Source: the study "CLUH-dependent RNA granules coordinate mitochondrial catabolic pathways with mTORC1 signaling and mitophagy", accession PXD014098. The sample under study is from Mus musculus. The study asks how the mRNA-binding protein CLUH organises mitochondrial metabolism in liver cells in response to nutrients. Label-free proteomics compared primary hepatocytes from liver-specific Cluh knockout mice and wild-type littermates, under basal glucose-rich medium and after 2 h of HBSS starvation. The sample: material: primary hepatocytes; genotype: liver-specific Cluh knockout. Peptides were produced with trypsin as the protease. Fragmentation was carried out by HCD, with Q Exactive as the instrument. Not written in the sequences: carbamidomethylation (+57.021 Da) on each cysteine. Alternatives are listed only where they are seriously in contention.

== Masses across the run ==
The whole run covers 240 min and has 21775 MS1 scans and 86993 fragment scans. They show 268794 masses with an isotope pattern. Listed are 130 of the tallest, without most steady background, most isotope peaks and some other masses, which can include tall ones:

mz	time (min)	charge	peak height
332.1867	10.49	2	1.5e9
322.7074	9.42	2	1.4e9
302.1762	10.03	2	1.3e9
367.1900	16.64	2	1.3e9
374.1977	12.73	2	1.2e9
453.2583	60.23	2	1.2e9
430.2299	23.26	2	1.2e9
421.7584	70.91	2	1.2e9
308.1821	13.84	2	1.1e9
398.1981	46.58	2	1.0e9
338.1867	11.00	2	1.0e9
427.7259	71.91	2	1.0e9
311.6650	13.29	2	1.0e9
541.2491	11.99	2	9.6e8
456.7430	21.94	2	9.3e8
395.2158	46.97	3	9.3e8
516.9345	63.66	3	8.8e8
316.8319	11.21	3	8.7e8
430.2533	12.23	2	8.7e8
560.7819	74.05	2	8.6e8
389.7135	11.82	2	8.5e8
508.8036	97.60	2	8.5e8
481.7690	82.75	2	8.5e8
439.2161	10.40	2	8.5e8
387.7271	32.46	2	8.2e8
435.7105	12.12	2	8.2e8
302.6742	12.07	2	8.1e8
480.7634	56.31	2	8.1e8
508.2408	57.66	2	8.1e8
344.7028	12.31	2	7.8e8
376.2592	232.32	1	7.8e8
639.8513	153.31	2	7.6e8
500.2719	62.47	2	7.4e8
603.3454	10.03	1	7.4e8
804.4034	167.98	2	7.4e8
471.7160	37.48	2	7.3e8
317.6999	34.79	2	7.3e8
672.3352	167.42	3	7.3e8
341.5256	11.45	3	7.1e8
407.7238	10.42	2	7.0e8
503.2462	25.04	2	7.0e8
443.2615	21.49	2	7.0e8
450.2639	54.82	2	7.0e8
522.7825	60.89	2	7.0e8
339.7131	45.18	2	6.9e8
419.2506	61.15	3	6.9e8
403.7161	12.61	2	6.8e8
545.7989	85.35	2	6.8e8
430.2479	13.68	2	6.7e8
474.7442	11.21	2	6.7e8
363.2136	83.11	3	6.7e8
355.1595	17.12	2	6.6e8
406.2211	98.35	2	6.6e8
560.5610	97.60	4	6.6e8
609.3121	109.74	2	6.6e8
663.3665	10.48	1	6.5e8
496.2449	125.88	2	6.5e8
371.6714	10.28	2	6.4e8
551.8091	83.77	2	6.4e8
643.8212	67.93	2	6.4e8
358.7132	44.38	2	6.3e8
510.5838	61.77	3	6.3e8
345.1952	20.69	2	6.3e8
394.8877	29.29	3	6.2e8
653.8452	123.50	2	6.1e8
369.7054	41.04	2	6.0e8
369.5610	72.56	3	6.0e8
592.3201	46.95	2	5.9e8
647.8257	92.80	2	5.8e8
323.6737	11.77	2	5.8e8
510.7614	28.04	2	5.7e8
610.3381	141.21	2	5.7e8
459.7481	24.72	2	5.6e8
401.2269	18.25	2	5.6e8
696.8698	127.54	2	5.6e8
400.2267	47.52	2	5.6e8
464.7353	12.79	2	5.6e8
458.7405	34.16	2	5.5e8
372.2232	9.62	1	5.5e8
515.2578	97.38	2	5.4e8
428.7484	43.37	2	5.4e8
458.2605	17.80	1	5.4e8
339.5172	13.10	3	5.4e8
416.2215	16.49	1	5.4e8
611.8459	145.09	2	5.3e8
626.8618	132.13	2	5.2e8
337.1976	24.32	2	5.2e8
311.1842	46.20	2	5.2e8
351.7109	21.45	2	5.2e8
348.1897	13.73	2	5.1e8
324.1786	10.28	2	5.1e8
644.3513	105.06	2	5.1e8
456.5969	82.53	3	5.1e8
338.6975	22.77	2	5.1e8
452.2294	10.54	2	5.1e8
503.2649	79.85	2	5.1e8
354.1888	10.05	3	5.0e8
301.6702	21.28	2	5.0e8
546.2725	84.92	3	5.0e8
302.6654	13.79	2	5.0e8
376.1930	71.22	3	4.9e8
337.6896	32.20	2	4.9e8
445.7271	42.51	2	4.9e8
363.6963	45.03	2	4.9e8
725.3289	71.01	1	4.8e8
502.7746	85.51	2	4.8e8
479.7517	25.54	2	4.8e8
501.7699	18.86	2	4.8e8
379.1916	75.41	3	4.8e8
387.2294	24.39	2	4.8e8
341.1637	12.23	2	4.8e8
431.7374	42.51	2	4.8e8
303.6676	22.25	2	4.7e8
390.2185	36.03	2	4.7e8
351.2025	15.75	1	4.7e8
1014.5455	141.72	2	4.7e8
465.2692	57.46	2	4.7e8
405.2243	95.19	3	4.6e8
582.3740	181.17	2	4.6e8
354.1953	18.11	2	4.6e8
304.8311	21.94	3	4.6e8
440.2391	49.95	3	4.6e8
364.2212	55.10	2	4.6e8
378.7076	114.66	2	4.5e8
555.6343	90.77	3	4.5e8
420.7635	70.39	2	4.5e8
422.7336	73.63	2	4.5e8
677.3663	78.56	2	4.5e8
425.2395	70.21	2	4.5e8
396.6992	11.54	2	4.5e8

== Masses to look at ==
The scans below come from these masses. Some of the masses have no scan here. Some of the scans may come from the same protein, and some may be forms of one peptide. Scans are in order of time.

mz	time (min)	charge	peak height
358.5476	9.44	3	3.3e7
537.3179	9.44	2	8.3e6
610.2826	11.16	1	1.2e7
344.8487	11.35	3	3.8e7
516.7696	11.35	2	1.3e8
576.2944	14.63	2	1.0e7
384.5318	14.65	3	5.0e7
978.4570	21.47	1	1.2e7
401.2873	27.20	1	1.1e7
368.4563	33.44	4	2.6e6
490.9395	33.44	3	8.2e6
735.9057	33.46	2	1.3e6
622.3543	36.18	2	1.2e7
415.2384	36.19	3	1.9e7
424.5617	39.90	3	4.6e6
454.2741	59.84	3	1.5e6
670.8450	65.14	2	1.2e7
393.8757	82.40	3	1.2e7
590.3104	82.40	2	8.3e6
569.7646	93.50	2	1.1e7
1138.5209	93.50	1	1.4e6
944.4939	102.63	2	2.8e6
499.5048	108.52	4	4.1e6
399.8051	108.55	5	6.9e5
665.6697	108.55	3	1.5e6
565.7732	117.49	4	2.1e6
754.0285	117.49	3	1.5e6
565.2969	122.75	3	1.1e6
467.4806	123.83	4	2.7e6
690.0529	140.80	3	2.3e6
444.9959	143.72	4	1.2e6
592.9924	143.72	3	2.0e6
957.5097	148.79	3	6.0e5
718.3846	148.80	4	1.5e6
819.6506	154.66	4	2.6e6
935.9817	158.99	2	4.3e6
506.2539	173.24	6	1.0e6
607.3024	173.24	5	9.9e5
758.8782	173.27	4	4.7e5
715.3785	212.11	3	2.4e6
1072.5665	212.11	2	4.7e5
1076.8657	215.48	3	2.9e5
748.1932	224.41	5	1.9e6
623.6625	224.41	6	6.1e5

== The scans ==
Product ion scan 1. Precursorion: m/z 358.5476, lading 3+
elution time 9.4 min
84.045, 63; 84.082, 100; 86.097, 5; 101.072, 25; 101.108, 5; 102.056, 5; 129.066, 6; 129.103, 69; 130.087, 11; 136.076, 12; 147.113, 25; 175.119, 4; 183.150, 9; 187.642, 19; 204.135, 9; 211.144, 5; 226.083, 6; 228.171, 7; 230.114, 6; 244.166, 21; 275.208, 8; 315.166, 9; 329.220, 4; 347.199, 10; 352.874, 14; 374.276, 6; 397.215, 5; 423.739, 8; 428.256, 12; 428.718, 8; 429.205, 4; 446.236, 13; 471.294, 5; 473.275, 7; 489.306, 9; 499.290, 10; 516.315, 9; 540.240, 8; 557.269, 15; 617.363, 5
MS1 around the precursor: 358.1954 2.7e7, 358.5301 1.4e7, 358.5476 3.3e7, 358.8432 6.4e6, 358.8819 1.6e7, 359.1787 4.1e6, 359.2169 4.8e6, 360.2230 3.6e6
Annotation:
ion	m/z
y1	147.11
y2	275.21
y3	374.28
y3 2+	187.64
y4	489.31
y5	617.36
y7 2+	423.74
y8 2+	473.28
b2	228.17
b3	329.22
y1-H2O	129.10
y1-NH3	130.09
y4-H2O	471.29
b2-NH3	211.14
a1	101.11
p-NH3 3+	352.87
immonium Q-NH3	84.05
immonium K-NH3	84.08
immonium Q	101.07
Candidate peptides:
- KVTQQDVKK: 0.99
Source protein: Radixin (Rdx, P26043)

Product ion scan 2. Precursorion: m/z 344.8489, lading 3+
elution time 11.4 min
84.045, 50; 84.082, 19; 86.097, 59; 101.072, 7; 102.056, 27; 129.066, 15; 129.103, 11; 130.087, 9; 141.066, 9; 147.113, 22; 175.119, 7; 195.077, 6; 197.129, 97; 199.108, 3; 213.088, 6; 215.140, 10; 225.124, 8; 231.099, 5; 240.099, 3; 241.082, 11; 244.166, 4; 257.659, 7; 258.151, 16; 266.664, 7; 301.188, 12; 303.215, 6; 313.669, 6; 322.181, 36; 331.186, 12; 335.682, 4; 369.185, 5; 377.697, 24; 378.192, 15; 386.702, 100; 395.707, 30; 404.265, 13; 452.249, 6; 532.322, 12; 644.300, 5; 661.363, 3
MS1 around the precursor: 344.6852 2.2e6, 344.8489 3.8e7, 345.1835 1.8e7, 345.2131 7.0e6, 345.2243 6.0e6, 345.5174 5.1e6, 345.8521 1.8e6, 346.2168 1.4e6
Annotation:
ion	m/z
y1	147.11
y2	303.22
y3	404.27
y4	532.32
y4 2+	266.66
y5	661.36
y5 2+	331.19
y6 2+	395.71
y7 2+	452.25
y1-H2O	129.10
y1-NH3	130.09
y4-H2O 2+	257.66
y4-NH3 2+	258.15
y5-H2O 2+	322.18
y6-H2O 2+	386.70
b2-H2O	225.12
a1	102.06
a2	215.14
immonium E-H2O	84.05
immonium K-NH3	84.08
immonium L/I	86.10
immonium Q	101.07
Candidate peptides:
- ELEEQTRK: 0.99
Source protein: Radixin (Rdx, P26043)

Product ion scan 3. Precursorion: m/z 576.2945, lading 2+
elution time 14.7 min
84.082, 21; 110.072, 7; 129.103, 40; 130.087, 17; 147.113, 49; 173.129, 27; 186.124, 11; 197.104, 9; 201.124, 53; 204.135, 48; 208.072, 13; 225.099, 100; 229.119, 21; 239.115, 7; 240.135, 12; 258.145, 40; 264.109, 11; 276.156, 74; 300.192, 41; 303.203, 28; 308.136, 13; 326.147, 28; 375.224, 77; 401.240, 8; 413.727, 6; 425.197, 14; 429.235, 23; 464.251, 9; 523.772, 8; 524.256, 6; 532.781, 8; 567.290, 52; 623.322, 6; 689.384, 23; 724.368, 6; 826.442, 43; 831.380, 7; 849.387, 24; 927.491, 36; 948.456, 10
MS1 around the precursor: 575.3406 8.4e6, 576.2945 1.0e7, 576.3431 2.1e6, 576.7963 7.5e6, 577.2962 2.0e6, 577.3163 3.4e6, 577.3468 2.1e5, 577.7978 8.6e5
Annotation:
ion	m/z
y1	147.11
y2	204.14
y3	303.20
y7	689.38
y8	826.44
y8 2+	413.73
y9	927.49
y9 2+	464.25
y10 2+	532.78
b2	225.10
b3	326.15
b8	849.39
b8 2+	425.20
b9	948.46
y1-H2O	129.10
y1-NH3	130.09
y2-H2O	186.12
y10-H2O 2+	523.77
b3-H2O	308.14
b8-H2O	831.38
a2	197.10
p-H2O 2+	567.29
internal SL-CO	173.13
internal SL	201.12
internal EV	229.12
internal HT	239.12
internal GSL-H2O	240.14
internal GSL	258.15
internal SLEV	429.24
immonium K-NH3	84.08
immonium H	110.07
Candidate peptides:
- SHTHGSLEVGK: 0.99
Source protein: Probable imidazolonepropionase (Amdhd1, Q9DBA8)

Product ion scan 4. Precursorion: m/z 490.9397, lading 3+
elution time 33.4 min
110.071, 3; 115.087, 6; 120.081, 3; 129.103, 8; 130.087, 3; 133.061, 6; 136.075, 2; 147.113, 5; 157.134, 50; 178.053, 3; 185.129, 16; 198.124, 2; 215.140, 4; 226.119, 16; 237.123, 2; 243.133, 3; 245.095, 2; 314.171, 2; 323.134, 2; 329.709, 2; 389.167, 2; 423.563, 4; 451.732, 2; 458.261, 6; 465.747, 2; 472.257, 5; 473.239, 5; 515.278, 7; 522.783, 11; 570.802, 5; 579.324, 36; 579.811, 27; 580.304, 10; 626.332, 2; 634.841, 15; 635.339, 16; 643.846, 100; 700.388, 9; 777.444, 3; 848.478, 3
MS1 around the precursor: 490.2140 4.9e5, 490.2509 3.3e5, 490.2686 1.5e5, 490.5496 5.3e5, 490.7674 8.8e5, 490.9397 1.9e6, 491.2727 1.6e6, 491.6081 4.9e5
Annotation:
ion	m/z
y1	147.11
y5 2+	329.71
y7 2+	458.26
y8 2+	522.78
y9 2+	579.32
y10 2+	643.85
y11 2+	700.39
b2	185.13
b3	314.17
y1-H2O	129.10
y1-NH3	130.09
y10-H2O 2+	634.84
y10-NH3 2+	635.34
a2	157.13
internal LE-CO	215.14
internal LE	243.13
Candidate peptides:
- ALELEQERQRAK: 0.99
Source protein: Radixin (Rdx, P26043)

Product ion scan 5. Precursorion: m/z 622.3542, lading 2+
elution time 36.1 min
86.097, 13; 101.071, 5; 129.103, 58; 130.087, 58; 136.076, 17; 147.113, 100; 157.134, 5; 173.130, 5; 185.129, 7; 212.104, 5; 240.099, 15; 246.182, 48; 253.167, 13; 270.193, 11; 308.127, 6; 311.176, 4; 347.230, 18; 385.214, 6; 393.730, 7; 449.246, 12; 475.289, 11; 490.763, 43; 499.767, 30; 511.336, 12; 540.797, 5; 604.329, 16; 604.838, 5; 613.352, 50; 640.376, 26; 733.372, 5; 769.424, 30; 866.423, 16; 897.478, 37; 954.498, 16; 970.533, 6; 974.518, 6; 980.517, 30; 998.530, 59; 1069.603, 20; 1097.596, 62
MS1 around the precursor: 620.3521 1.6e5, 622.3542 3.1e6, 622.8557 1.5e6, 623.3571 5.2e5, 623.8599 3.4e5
Annotation:
ion	m/z
y1	147.11
y2	246.18
y3	347.23
y4	475.29
y5	604.33
y6	733.37
y8	974.52
b2	270.19
b4	511.34
b5	640.38
b6	769.42
b6 2+	385.21
b7	897.48
b7 2+	449.25
b8	998.53
b8 2+	499.77
b9	1097.60
y1-H2O	129.10
y1-NH3	130.09
b2-NH3	253.17
b8-H2O	980.52
b8-H2O 2+	490.76
b9-NH3 2+	540.80
a8	970.53
a9	1069.60
p-H2O 2+	613.35
immonium L/I	86.10
immonium Q	101.07
Candidate peptides:
- LRQIEEQTVK: 0.99
Source protein: Radixin (Rdx, P26043)

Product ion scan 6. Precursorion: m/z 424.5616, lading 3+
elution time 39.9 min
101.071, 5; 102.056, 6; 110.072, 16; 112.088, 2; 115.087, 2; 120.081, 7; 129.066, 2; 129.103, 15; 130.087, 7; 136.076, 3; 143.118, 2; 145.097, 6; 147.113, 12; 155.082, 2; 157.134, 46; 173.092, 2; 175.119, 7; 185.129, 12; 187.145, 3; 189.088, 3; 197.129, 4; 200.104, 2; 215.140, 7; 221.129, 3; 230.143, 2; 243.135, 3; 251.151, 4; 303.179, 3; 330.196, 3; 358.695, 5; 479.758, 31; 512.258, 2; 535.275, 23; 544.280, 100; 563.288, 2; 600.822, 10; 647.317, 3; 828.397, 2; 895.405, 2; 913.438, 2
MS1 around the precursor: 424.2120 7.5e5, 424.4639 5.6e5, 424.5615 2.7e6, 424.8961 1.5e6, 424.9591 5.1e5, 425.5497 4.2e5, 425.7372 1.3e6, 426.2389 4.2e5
Compared with scan 4, the neutral mass is about 199.13 Da lighter. Recurring here: scan 4's b2. Shifted by that mass, divided by the ion's charge: that scan's y5 2+ to 230.14 (y3 2+ here), y7 2+ to 358.70 (y5 2+ here), y9 2+ to 479.76 (y7 2+ here), y10 2+ to 544.28 (y8 2+ here), y11 2+ to 600.82 (y9 2+ here).
Annotation:
ion	m/z
y1	175.12
y2	303.18
y3 2+	230.14
y5 2+	358.70
y7 2+	479.76
y8 2+	544.28
y9 2+	600.82
b2	185.13
y6-NH3	828.40
y8-H2O 2+	535.28
a2	157.13
internal LE-CO	215.14
internal LE	243.14
immonium Q	101.07
immonium E	102.06
immonium R-NH3	112.09
Candidate peptides:
- ALELEQERQR: 0.99
Source protein: Radixin (Rdx, P26043)

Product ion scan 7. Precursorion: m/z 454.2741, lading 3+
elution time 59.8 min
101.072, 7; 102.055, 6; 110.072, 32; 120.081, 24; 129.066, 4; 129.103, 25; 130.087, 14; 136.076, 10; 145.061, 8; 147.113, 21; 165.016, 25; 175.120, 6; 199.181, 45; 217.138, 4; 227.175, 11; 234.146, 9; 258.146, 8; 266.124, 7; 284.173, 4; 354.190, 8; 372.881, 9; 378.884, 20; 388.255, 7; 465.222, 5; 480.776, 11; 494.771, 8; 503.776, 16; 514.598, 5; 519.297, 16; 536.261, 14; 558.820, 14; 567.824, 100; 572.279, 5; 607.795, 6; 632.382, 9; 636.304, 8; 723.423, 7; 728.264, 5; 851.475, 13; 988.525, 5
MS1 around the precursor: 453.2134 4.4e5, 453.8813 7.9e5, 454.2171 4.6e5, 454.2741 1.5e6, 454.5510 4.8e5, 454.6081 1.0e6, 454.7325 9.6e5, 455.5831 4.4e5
Annotation:
ion	m/z
y1	147.11
y2	284.17
y8 2+	519.30
y9 2+	567.82
y9 3+	378.88
b2	227.18
y1-H2O	129.10
y1-NH3	130.09
y9-H2O 2+	558.82
a2	199.18
internal QH	266.12
immonium Q	101.07
immonium E	102.06
immonium H	110.07
Candidate peptides:
- LLPQRVLEQHK: 0.90
Source protein: Radixin (Rdx, P26043) (or a close relative)

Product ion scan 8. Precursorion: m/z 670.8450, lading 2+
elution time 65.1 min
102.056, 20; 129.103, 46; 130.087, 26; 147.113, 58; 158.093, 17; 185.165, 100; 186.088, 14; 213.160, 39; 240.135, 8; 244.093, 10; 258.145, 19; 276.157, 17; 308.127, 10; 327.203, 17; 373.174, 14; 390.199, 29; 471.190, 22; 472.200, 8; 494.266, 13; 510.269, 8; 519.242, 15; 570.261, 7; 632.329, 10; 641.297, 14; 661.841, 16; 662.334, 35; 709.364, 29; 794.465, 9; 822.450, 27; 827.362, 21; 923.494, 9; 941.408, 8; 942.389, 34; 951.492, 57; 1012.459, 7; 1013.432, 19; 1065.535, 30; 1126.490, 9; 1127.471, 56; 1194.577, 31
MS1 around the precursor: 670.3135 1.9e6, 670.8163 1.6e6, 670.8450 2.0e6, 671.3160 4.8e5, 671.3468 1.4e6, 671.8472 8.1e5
Annotation:
ion	m/z
y1	147.11
y2	276.16
y3	390.20
y4	519.24
y5	632.33
y8 2+	494.27
b4	510.27
b6	709.36
b7	822.45
b8	951.49
b9	1065.54
b10	1194.58
y1-H2O	129.10
y1-NH3	130.09
y2-H2O	258.15
y3-NH3	373.17
a8	923.49
p-H2O 2+	661.84
p-NH3 2+	662.33
internal EN	244.09
immonium E	102.06
Candidate peptides:
- [-17.0265]-QLERAQLENEK: 0.99
Source protein: Radixin (Rdx, P26043)

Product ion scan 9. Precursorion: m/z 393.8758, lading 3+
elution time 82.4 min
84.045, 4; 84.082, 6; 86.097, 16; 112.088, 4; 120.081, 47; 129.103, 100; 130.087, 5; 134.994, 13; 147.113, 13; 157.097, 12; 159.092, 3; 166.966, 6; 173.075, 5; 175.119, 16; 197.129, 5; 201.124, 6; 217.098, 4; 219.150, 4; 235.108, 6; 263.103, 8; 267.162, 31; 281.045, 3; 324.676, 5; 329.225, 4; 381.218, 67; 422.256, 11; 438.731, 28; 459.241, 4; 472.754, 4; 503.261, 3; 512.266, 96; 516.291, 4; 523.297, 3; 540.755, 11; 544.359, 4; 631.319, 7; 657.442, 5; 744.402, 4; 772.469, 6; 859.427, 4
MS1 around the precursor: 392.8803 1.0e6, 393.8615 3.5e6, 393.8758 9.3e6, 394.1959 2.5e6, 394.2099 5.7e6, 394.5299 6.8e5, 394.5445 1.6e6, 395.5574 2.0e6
Annotation:
ion	m/z
y1	175.12
y4 2+	267.16
y5 2+	324.68
y6 2+	381.22
y7 2+	438.73
y8 2+	512.27
b2	157.10
y4-NH3	516.29
y5-NH3	631.32
y6-NH3	744.40
y7-NH3	859.43
a2	129.10
internal FD-CO	235.11
internal FD	263.10
immonium L/I	86.10
immonium R-NH3	112.09
immonium F	120.08
Candidate peptides:
- GVFDLDTTRR: 0.99
Source protein: Probable imidazolonepropionase (Amdhd1, Q9DBA8)

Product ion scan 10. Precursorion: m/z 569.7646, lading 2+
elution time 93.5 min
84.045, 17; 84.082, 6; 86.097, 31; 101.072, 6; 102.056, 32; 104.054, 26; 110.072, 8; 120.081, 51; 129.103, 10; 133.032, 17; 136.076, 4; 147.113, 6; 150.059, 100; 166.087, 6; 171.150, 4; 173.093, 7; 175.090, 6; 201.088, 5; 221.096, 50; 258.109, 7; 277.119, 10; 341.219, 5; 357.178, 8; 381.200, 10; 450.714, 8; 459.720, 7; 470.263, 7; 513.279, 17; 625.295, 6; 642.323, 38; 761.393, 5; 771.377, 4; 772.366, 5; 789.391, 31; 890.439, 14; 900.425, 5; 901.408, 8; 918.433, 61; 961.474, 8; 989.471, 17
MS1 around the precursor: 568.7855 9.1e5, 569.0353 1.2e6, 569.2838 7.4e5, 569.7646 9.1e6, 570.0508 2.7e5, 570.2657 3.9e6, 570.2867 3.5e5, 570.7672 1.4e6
Annotation:
ion	m/z
y1	150.06
y2	221.10
b4	513.28
b5	642.32
b6	789.39
b7	918.43
b7 2+	459.72
b8	989.47
b5-NH3	625.30
b6-H2O	771.38
b6-NH3	772.37
b7-H2O	900.43
b7-NH3	901.41
b7-H2O 2+	450.71
a1	101.07
a6	761.39
a7	890.44
a8	961.47
internal EA-CO	173.09
internal EA	201.09
internal EF	277.12
immonium E-H2O	84.05
immonium L/I	86.10
immonium E	102.06
immonium M	104.05
immonium F	120.08
Candidate peptides:
- QRIDEFEAM: 0.99
Source protein: Radixin (Rdx, P26043) (or a close relative)

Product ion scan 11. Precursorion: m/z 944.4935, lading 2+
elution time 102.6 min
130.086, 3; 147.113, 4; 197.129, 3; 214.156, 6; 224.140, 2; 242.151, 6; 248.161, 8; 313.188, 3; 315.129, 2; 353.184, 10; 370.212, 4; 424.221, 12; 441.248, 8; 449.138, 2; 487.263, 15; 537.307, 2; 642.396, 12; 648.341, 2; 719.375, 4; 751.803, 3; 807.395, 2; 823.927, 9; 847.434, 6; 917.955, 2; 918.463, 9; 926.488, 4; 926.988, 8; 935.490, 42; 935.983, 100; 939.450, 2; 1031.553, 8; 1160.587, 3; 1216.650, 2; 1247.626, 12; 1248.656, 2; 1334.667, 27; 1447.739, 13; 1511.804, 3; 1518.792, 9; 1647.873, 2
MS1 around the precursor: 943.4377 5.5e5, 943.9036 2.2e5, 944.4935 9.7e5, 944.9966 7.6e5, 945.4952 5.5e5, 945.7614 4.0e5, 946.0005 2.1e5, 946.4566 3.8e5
Annotation:
ion	m/z
y1	147.11
y2	248.16
y5	648.34
y6	719.38
y7	847.43
y8	918.46
y9	1031.55
y10	1160.59
y11	1247.63
y12	1334.67
y13	1447.74
y14	1518.79
y15 2+	823.93
b2	242.15
b3	370.21
b4	441.25
b14	1511.80
y1-NH3	130.09
b2-H2O	224.14
b3-NH3	353.18
b4-NH3	424.22
b5-NH3	537.31
a2	214.16
p-H2O 2+	935.49
p-NH3 2+	935.98
internal LQA	313.19
Candidate peptides:
- QLQALSSELAQARDETK: 0.99
Source protein: Radixin (Rdx, P26043)

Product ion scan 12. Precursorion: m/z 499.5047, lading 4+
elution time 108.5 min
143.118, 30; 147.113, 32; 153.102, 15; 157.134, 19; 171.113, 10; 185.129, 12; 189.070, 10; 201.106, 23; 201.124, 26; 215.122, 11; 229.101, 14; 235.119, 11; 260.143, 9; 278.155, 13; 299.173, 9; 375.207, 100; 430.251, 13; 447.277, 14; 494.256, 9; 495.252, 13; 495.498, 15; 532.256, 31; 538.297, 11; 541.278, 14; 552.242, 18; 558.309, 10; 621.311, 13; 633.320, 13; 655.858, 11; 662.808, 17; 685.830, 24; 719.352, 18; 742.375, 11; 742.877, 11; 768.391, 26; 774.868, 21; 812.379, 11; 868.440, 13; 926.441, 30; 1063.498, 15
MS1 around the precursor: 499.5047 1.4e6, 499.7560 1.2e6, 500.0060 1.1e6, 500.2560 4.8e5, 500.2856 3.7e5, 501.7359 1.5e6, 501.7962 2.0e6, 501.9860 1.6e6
Annotation:
ion	m/z
y1	147.11
y2	278.16
y3	375.21
y8	926.44
y9	1063.50
y9 2+	532.26
y11 2+	662.81
y12 2+	719.35
y15 2+	868.44
b2	260.14
b4	430.25
b5	558.31
b11 2+	621.31
b12 2+	685.83
b13 2+	742.38
b13 3+	495.25
y4-H2O	494.26
y13-NH3 2+	774.87
b5-NH3	541.28
internal GL-CO	143.12
internal GL	171.11
internal MG	189.07
internal PM-CO	201.11
internal PM	229.10
internal HP	235.12
internal GLQ	299.17
b13 2+ 13C	742.88
Candidate peptides:
- KMGLQINFHGDELHPMK: 0.99
Source protein: Probable imidazolonepropionase (Amdhd1, Q9DBA8)

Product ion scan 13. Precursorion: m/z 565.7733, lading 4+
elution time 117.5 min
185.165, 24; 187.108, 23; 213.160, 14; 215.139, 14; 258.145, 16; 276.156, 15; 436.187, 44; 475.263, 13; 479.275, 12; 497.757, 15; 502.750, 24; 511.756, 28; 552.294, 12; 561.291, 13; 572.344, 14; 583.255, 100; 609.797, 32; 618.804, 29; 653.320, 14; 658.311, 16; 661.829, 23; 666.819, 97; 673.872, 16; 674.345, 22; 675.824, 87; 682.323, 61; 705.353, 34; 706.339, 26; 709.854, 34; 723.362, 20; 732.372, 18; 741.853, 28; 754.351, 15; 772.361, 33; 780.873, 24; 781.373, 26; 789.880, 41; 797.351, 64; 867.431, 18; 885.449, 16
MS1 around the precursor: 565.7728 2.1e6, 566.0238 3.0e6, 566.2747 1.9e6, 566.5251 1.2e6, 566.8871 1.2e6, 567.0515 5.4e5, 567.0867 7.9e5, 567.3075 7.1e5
Annotation:
ion	m/z
y2	276.16
y3	436.19
y4	583.26
y5	682.32
y6	797.35
b7	772.36
b8	885.45
b9 2+	511.76
b10 2+	561.29
b11 2+	618.80
b12 2+	675.82
b13 2+	732.37
b14 2+	789.88
y2-H2O	258.15
b7-H2O	754.35
b8-H2O	867.43
b9-H2O 2+	502.75
b11-H2O 2+	609.80
b12-H2O 2+	666.82
b13-H2O 2+	723.36
b14-H2O 2+	780.87
b14-NH3 2+	781.37
a2	215.14
Candidate peptides:
- ELSRNGDLHVDNIDVFCEK: 0.99
Source protein: Probable imidazolonepropionase (Amdhd1, Q9DBA8)

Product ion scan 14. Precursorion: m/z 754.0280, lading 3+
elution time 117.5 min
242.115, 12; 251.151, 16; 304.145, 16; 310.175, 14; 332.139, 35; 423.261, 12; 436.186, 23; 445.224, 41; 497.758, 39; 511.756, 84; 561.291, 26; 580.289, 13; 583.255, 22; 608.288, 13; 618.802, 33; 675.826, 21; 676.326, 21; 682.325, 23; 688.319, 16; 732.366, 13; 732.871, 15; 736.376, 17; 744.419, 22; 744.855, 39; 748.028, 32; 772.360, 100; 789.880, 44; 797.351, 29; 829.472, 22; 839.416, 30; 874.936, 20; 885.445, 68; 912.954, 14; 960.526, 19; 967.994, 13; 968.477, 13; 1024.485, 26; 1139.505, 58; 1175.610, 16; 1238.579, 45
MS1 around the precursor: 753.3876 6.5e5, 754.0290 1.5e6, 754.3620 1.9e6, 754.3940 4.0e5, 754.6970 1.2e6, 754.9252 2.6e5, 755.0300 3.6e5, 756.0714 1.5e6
Same neutral mass as scan 13, at another charge and at about the same time. Recurring here: that scan's b11 2+, b12 2+, b13 2+, b14 2+, y3, y4, y5 and y6.
Annotation:
ion	m/z
y3	436.19
y4	583.26
y5	682.33
y6	797.35
y8	1024.49
y9	1139.51
y10	1238.58
y11 2+	688.32
b7	772.36
b8	885.45
b9 2+	511.76
b10 2+	561.29
b11 2+	618.80
b12 2+	675.83
b13 2+	732.37
b14 2+	789.88
b15 2+	839.42
b16 2+	912.95
p-H2O 3+	748.03
internal LH	251.15
b12 2+ 13C	676.33
b13 2+ 13C	732.87
Candidate peptides:
- ELSRNGDLHVDNIDVFCEK: 0.99
Source protein: Probable imidazolonepropionase (Amdhd1, Q9DBA8)

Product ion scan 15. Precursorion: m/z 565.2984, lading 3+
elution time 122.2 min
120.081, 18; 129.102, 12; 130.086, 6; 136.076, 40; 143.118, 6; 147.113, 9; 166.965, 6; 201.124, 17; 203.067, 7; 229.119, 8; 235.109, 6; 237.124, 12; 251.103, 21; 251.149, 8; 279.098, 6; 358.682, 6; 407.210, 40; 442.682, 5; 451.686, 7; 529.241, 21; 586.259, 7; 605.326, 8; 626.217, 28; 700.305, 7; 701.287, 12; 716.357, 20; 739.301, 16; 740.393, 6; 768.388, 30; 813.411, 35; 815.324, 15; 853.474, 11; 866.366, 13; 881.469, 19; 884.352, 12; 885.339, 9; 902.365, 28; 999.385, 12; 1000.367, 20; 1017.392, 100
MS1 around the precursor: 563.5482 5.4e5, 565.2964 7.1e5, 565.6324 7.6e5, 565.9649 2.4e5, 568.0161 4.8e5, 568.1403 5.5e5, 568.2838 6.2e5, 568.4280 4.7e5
Annotation:
ion	m/z
y1	147.11
y7	716.36
y7 2+	358.68
y8	813.41
y8 2+	407.21
b5	605.33
b6	768.39
b7	881.47
y1-H2O	129.10
y1-NH3	130.09
y5-H2O 2+	237.12
a6	740.39
a7	853.47
immonium F	120.08
immonium Y	136.08
Candidate peptides:
- MRFAVYLPPQAESGK: 0.90
Source protein: S-formylglutathione hydrolase (Esd, Q9R0P3)

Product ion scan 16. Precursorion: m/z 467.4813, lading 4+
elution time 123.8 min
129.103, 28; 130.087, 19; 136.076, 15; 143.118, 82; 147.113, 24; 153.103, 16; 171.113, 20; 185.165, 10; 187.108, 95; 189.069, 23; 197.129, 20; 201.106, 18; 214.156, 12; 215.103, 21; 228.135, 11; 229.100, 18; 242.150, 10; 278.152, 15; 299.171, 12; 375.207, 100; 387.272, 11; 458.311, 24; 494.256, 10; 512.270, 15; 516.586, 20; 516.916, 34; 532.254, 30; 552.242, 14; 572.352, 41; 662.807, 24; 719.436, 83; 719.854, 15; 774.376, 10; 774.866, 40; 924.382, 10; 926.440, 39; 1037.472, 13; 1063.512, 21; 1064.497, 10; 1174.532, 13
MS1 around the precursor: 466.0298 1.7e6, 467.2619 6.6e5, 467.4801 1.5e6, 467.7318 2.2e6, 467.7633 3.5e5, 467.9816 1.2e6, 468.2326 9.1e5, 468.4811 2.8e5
Against scan 12, this peptide measures about 128.09 Da lighter. Recurring here: scan 12's y1, y2, y3, y8, y9, y9 2+ and y11 2+.
Annotation:
ion	m/z
y1	147.11
y2	278.15
y3	375.21
y4	512.27
y8	926.44
y9	1063.51
y9 2+	532.25
y11 2+	662.81
b2	189.07
y1-H2O	129.10
y1-NH3	130.09
y4-H2O	494.26
y13-H2O 2+	774.38
y13-NH3 2+	774.87
internal GLQ	299.17
Candidate peptides:
- MGLQINFHGDELHPMK: 0.99
Source protein: Probable imidazolonepropionase (Amdhd1, Q9DBA8)

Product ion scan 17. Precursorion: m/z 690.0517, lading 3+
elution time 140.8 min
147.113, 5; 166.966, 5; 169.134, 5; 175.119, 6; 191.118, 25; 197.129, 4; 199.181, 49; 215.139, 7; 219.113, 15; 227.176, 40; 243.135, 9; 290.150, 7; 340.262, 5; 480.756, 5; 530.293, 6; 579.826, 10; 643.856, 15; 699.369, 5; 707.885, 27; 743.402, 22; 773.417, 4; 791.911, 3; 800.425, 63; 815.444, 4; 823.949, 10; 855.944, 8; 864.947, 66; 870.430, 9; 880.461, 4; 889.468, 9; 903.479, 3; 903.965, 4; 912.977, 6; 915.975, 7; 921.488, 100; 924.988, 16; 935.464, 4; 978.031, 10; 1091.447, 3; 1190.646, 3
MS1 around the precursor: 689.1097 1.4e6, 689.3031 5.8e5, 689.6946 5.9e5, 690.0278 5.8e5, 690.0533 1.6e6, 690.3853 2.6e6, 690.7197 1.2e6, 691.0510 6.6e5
Annotation:
ion	m/z
y1	175.12
y8 2+	480.76
y9 2+	530.29
y10 2+	579.83
y11 2+	643.86
y12 2+	707.89
y13 2+	743.40
y14 2+	800.43
y15 2+	864.95
y16 2+	921.49
y17 2+	978.03
b2	227.18
b3	340.26
y12-NH3 2+	699.37
y14-NH3 2+	791.91
y15-H2O 2+	855.94
y16-NH3 2+	912.98
a2	199.18
internal LE-CO	215.14
internal LE	243.14
Candidate peptides:
- LLLENAQQVVLVCARGER: 0.99
Source protein: Probable imidazolonepropionase (Amdhd1, Q9DBA8)

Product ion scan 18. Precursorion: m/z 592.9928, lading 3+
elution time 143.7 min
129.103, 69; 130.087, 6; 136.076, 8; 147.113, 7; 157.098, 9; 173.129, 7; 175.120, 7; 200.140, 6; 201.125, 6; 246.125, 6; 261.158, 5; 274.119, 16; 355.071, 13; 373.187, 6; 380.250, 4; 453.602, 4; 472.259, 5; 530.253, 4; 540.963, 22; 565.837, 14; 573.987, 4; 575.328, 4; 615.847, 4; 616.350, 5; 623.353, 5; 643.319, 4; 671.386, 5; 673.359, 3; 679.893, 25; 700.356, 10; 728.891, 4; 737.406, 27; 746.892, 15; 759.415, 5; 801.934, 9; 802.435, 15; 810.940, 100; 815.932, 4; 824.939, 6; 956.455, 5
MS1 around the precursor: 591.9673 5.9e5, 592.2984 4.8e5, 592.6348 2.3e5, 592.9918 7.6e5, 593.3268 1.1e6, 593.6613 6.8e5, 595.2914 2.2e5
Relative to scan 9, this peptide measures about 597.35 Da heavier. Shared peaks include that scan's b2. Shifted by that mass, divided by the ion's charge: that scan's y4 2+ to 565.84 (y10 2+ here), y5 2+ to 623.35 (y11 2+ here), y6 2+ to 679.89 (y12 2+ here), y7 2+ to 737.41 (y13 2+ here), y8 2+ to 810.94 (y14 2+ here).
Annotation:
ion	m/z
y1	147.11
y3	261.16
y10 2+	565.84
y11 2+	623.35
y12 2+	679.89
y13 2+	737.41
y14 2+	810.94
y14 3+	540.96
y15 3+	573.99
b2	157.10
b15 2+	815.93
y1-NH3	130.09
y12-NH3 2+	671.39
y13-NH3 2+	728.89
y14-H2O 2+	801.93
y14-NH3 2+	802.44
a2	129.10
Candidate peptides:
- GVFDLDTTRRILEGGK: 0.90
Source protein: Probable imidazolonepropionase (Amdhd1, Q9DBA8)

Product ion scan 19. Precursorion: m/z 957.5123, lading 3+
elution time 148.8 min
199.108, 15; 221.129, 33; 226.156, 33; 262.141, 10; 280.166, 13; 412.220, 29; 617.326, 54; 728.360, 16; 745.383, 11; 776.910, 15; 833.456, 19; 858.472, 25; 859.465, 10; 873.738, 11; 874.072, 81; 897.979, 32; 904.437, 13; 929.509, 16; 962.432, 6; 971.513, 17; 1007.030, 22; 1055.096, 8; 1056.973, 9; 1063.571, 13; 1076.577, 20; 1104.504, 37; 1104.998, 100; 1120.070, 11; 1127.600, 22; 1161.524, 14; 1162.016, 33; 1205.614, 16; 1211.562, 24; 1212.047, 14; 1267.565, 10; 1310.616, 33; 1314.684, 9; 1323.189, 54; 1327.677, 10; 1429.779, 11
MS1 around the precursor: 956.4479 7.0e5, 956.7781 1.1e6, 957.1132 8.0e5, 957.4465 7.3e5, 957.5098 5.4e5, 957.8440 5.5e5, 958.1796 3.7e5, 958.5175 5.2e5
Annotation:
ion	m/z
y6	617.33
y7	745.38
y8	858.47
y9	929.51
y10	1076.58
y11	1205.61
y24 2+	1323.19
b2	226.16
b14 2+	776.91
b15 2+	833.46
b16 2+	897.98
b17 2+	971.51
b18 2+	1007.03
b19 2+	1063.57
b20 2+	1127.60
y7-NH3	728.36
y24-NH3 2+	1314.68
Candidate peptides:
- PKPINVRVTTMDAELEFAIQPNTTGK: 0.90
Source protein: Radixin (Rdx, P26043) (or a close relative)

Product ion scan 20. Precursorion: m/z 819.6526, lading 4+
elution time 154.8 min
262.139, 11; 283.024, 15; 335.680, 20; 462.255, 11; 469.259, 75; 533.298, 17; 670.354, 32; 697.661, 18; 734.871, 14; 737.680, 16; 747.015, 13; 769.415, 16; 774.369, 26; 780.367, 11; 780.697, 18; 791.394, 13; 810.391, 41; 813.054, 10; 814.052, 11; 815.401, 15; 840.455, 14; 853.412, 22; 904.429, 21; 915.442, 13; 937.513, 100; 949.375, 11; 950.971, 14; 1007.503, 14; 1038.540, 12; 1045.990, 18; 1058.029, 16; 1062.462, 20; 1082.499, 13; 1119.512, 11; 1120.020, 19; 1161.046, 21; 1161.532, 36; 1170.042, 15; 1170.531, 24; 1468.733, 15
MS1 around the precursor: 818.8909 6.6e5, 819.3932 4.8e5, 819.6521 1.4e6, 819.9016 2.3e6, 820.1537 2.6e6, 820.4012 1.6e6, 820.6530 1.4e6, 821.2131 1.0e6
Annotation: none made
Candidate peptides: no peptide assigned

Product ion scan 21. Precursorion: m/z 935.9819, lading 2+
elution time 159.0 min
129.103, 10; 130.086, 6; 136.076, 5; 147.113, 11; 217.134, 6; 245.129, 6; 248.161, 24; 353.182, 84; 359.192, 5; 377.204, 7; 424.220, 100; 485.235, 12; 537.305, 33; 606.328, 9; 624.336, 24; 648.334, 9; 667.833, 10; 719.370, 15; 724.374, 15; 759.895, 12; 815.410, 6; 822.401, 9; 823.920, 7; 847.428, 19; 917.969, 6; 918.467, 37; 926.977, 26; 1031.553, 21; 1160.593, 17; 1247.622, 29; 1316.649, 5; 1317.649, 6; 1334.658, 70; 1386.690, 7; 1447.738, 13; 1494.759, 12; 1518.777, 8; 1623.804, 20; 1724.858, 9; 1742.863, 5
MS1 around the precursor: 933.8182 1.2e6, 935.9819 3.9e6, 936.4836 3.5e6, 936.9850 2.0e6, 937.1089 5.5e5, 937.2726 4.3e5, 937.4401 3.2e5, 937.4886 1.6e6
Compared with scan 11, this peptide measures about 17.02 Da lighter. Shared peaks include scan 11's y8, y9, y10, y11, y12, y13, y14 and y15 2+. Moved by the same mass: scan 11's b3 to 353.18, b4 to 424.22, b14 to 1494.76.
Annotation:
ion	m/z
y1	147.11
y2	248.16
y3	377.20
y5	648.33
y6	719.37
y7	847.43
y8	918.47
y9	1031.55
y10	1160.59
y11	1247.62
y12	1334.66
y12 2+	667.83
y13	1447.74
y13 2+	724.37
y14	1518.78
y14 2+	759.90
y15 2+	823.92
b3	353.18
b4	424.22
b5	537.31
b6	624.34
b14	1494.76
b15	1623.80
b16	1724.86
y1-H2O	129.10
y1-NH3	130.09
y3-H2O	359.19
y12-H2O	1316.65
y15-NH3 2+	815.41
b6-H2O	606.33
b8-H2O	822.40
p-H2O 2+	926.98
y12-H2O 13C	1317.65
Candidate peptides:
- [-17.0265]-QLQALSSELAQARDETK: 0.99
Source protein: Radixin (Rdx, P26043)

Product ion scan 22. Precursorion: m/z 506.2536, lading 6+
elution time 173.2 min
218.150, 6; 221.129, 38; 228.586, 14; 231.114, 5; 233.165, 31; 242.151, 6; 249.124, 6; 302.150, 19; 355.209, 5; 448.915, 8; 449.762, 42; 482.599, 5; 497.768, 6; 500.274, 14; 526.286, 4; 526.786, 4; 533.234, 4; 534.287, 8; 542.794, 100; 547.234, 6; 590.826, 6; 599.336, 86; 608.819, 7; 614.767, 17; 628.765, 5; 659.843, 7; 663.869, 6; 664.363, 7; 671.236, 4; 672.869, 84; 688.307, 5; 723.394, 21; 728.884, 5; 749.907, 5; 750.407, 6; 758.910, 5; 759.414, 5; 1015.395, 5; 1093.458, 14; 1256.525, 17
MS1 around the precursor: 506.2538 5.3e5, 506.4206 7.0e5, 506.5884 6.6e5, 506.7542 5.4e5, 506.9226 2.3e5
Annotation:
ion	m/z
y2	218.15
y3	355.21
y7 2+	449.76
y9 2+	542.79
y10 2+	599.34
y11 2+	672.87
y11 3+	448.92
y12 2+	723.39
y12 3+	482.60
y13 2+	758.91
b2	242.15
b9	1093.46
b9 2+	547.23
b10	1256.53
b10 2+	628.77
y10-NH3 2+	590.83
y11-H2O 2+	663.87
y11-NH3 2+	664.36
y13-H2O 2+	749.91
y13-NH3 2+	750.41
internal TF-CO	221.13
internal TF-H2O	231.11
internal TF	249.12
y13 2+ 13C	759.41
Candidate peptides:
- LQEGYDHSYYFIATFIADHIRHHAK: 0.90
Source protein: S-formylglutathione hydrolase (Esd, Q9R0P3)

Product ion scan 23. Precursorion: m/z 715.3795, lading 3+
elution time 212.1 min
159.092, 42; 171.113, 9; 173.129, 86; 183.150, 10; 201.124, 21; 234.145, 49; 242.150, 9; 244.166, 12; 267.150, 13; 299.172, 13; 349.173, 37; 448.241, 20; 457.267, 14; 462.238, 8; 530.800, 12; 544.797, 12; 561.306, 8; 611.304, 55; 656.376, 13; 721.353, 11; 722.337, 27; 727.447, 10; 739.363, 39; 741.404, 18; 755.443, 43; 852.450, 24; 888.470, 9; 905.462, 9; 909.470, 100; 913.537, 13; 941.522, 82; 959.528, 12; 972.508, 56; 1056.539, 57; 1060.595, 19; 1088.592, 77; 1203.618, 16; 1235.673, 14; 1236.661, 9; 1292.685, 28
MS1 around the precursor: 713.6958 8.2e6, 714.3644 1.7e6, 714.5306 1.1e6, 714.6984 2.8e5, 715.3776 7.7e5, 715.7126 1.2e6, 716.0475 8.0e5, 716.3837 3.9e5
Annotation:
ion	m/z
y2	234.15
y3	349.17
y4	448.24
y5	611.30
y6	739.36
y7	852.45
y8	909.47
y9	1056.54
y10	1203.62
y16 2+	972.51
b2	201.12
b6	656.38
b7	755.44
b8	941.52
b9	1088.59
b9 2+	544.80
b11	1292.69
y6-H2O	721.35
y6-NH3	722.34
a2	173.13
a7	727.45
a9	1060.60
internal GL	171.11
internal LQ	242.15
internal GLQ	299.17
internal GLQY	462.24
immonium W	159.09
Candidate peptides:
- TVGLREVWFFGLQYVDSK: 0.99
Source protein: Radixin (Rdx, P26043)

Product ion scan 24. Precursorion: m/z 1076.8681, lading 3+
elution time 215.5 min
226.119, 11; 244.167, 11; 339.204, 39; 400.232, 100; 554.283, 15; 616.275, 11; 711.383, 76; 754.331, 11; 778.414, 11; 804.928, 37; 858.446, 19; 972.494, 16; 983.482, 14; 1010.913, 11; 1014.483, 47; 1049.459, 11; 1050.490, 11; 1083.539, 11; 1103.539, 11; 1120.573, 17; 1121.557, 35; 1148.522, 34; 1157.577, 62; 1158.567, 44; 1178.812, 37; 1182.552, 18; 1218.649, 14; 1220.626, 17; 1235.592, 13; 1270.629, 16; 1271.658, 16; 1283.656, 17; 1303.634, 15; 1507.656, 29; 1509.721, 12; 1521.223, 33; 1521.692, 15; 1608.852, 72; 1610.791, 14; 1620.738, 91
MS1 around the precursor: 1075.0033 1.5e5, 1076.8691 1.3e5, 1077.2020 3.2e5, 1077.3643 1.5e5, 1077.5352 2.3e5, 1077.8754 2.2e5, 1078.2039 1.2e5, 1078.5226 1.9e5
Annotation:
ion	m/z
y3	400.23
y6	711.38
y7	858.45
y8	972.49
y10	1157.58
y14	1608.85
y14 2+	804.93
b8	1049.46
b9	1148.52
b12	1507.66
b12 2+	754.33
b13	1620.74
internal PQ	226.12
internal LPQ	339.20
Candidate peptides:
- ANYRMYSYVTEELPQLINANFPVDPQR: 0.90
Source protein: S-formylglutathione hydrolase (Esd, Q9R0P3)

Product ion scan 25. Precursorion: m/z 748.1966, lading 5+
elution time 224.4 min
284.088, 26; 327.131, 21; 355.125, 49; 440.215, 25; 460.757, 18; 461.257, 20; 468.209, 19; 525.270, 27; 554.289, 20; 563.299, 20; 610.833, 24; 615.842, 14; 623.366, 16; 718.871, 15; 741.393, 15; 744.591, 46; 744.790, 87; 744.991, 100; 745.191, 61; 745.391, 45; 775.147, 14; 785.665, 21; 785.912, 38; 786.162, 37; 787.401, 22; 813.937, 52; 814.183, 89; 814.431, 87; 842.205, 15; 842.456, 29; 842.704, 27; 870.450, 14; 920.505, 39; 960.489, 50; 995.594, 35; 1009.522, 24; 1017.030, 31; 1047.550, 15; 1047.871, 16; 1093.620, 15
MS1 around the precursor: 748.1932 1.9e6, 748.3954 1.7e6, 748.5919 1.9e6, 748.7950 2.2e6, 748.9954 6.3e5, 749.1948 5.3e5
Annotation:
ion	m/z
y9	1093.62
y10 2+	615.84
y13 2+	741.39
y16 2+	960.49
y17 2+	1017.03
y25 3+	1009.52
y15-NH3 2+	870.45
b3-NH3	284.09
b4-NH3	355.13
b5-NH3	468.21
b13-H2O 2+	718.87
b14-H2O 2+	787.40
p-H2O 5+	744.59
p-NH3 5+	744.79
p-NH3 5+ 13C	744.99
p-NH3 5+ 13C2	745.19
p-NH3 5+ 13C3	745.39
Candidate peptides:
- QGDAIIINASRWEHLIYQFGGHHELIDYVITK: 0.60
- something else: 0.40
Source protein: Probable imidazolonepropionase (Amdhd1, Q9DBA8), if the peptide is right

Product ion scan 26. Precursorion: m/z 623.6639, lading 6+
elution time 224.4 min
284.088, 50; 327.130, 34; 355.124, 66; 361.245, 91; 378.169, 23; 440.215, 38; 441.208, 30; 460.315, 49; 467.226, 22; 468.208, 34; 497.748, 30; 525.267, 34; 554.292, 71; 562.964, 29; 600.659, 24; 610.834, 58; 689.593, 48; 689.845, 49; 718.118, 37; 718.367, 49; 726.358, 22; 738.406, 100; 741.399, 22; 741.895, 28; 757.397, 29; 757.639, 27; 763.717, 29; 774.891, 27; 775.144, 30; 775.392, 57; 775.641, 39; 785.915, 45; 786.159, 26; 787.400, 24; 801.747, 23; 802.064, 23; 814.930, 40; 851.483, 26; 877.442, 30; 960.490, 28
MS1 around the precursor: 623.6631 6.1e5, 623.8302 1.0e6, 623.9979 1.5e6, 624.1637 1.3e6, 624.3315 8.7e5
Annotation:
ion	m/z
y3	361.25
y4	460.32
y6	738.41
y7	851.48
y13 2+	741.40
y14 2+	814.93
y16 2+	960.49
b3-NH3	284.09
b4-NH3	355.12
b5-H2O	467.23
b5-NH3	468.21
b14-H2O 2+	787.40
internal DYV	378.17
y13 2+ 13C	741.90
Candidate peptides:
- QGDAIIINASRWEHLIYQFGGHHELIDYVITK: 0.60
- something else: 0.40
Source protein: Probable imidazolonepropionase (Amdhd1, Q9DBA8), if the peptide is right

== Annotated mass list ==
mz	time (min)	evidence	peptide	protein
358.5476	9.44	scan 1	KVTQQDVKK	Rdx
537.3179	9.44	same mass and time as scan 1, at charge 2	KVTQQDVKK	Rdx
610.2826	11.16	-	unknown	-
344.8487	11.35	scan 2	ELEEQTRK	Rdx
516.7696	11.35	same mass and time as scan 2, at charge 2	ELEEQTRK	Rdx
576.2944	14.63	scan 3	SHTHGSLEVGK	Amdhd1
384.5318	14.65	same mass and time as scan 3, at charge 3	SHTHGSLEVGK	Amdhd1
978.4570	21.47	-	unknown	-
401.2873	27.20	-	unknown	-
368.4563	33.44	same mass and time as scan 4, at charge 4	ALELEQERQRAK	Rdx
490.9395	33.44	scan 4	ALELEQERQRAK	Rdx
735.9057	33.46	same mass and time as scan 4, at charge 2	ALELEQERQRAK	Rdx
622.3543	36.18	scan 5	LRQIEEQTVK	Rdx
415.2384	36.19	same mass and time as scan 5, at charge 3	LRQIEEQTVK	Rdx
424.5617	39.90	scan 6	ALELEQERQR	Rdx
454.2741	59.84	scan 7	LLPQRVLEQHK	Rdx (or a close relative)
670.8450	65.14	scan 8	[-17.0265]-QLERAQLENEK	Rdx
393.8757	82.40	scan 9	GVFDLDTTRR	Amdhd1
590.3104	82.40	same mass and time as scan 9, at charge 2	GVFDLDTTRR	Amdhd1
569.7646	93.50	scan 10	QRIDEFEAM	Rdx (or a close relative)
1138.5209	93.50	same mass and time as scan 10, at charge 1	QRIDEFEAM	Rdx (or a close relative)
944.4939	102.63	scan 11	QLQALSSELAQARDETK	Rdx
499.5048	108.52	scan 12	KMGLQINFHGDELHPMK	Amdhd1
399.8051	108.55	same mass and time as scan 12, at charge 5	KMGLQINFHGDELHPMK	Amdhd1
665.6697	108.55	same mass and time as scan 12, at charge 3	KMGLQINFHGDELHPMK	Amdhd1
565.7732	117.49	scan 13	ELSRNGDLHVDNIDVFCEK	Amdhd1
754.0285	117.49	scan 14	ELSRNGDLHVDNIDVFCEK	Amdhd1
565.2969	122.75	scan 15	MRFAVYLPPQAESGK	Esd
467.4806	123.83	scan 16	MGLQINFHGDELHPMK	Amdhd1
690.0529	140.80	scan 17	LLLENAQQVVLVCARGER	Amdhd1
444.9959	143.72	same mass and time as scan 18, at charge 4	GVFDLDTTRRILEGGK	Amdhd1
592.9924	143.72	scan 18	GVFDLDTTRRILEGGK	Amdhd1
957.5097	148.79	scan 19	PKPINVRVTTMDAELEFAIQPNTTGK	Rdx (or a close relative)
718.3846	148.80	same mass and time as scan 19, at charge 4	PKPINVRVTTMDAELEFAIQPNTTGK	Rdx (or a close relative)
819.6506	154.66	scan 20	unknown	-
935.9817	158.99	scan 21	[-17.0265]-QLQALSSELAQARDETK	Rdx
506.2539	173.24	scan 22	LQEGYDHSYYFIATFIADHIRHHAK	Esd
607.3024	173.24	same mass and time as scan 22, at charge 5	LQEGYDHSYYFIATFIADHIRHHAK	Esd
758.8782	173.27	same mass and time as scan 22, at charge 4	LQEGYDHSYYFIATFIADHIRHHAK	Esd
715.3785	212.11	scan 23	TVGLREVWFFGLQYVDSK	Rdx
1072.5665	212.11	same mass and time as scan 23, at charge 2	TVGLREVWFFGLQYVDSK	Rdx
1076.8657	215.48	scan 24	ANYRMYSYVTEELPQLINANFPVDPQR	Esd
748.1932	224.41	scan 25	QGDAIIINASRWEHLIYQFGGHHELIDYVITK (uncertain)	Amdhd1, if the peptide is right
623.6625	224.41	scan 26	QGDAIIINASRWEHLIYQFGGHHELIDYVITK (uncertain)	Amdhd1, if the peptide is right

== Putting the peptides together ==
- Scans 1, 2, 4, 5, 6, 7, 8, 10, 11, 19, 21 and 23: 11 peptides of Radixin (Rdx, P26043). These scans cover residues 2-27, 36-53, 64-72, 152-162, 317-327, 351-360, 364-383, 527-543 and 575-583 of its 583 residues. 3 of the peptides could also come from a close relative.
- Scans 3, 9, 12, 13, 14, 16, 17 and 18: 7 peptides of Probable imidazolonepropionase (Amdhd1, Q9DBA8). These scans cover residues 7-24, 217-268 and 377-387 of its 426 residues. Scans 25 and 26 may belong here too.
- Scans 15, 22 and 24: 3 peptides of S-formylglutathione hydrolase (Esd, Q9R0P3). These scans cover residues 30-44, 116-142 and 254-278 of its 282 residues.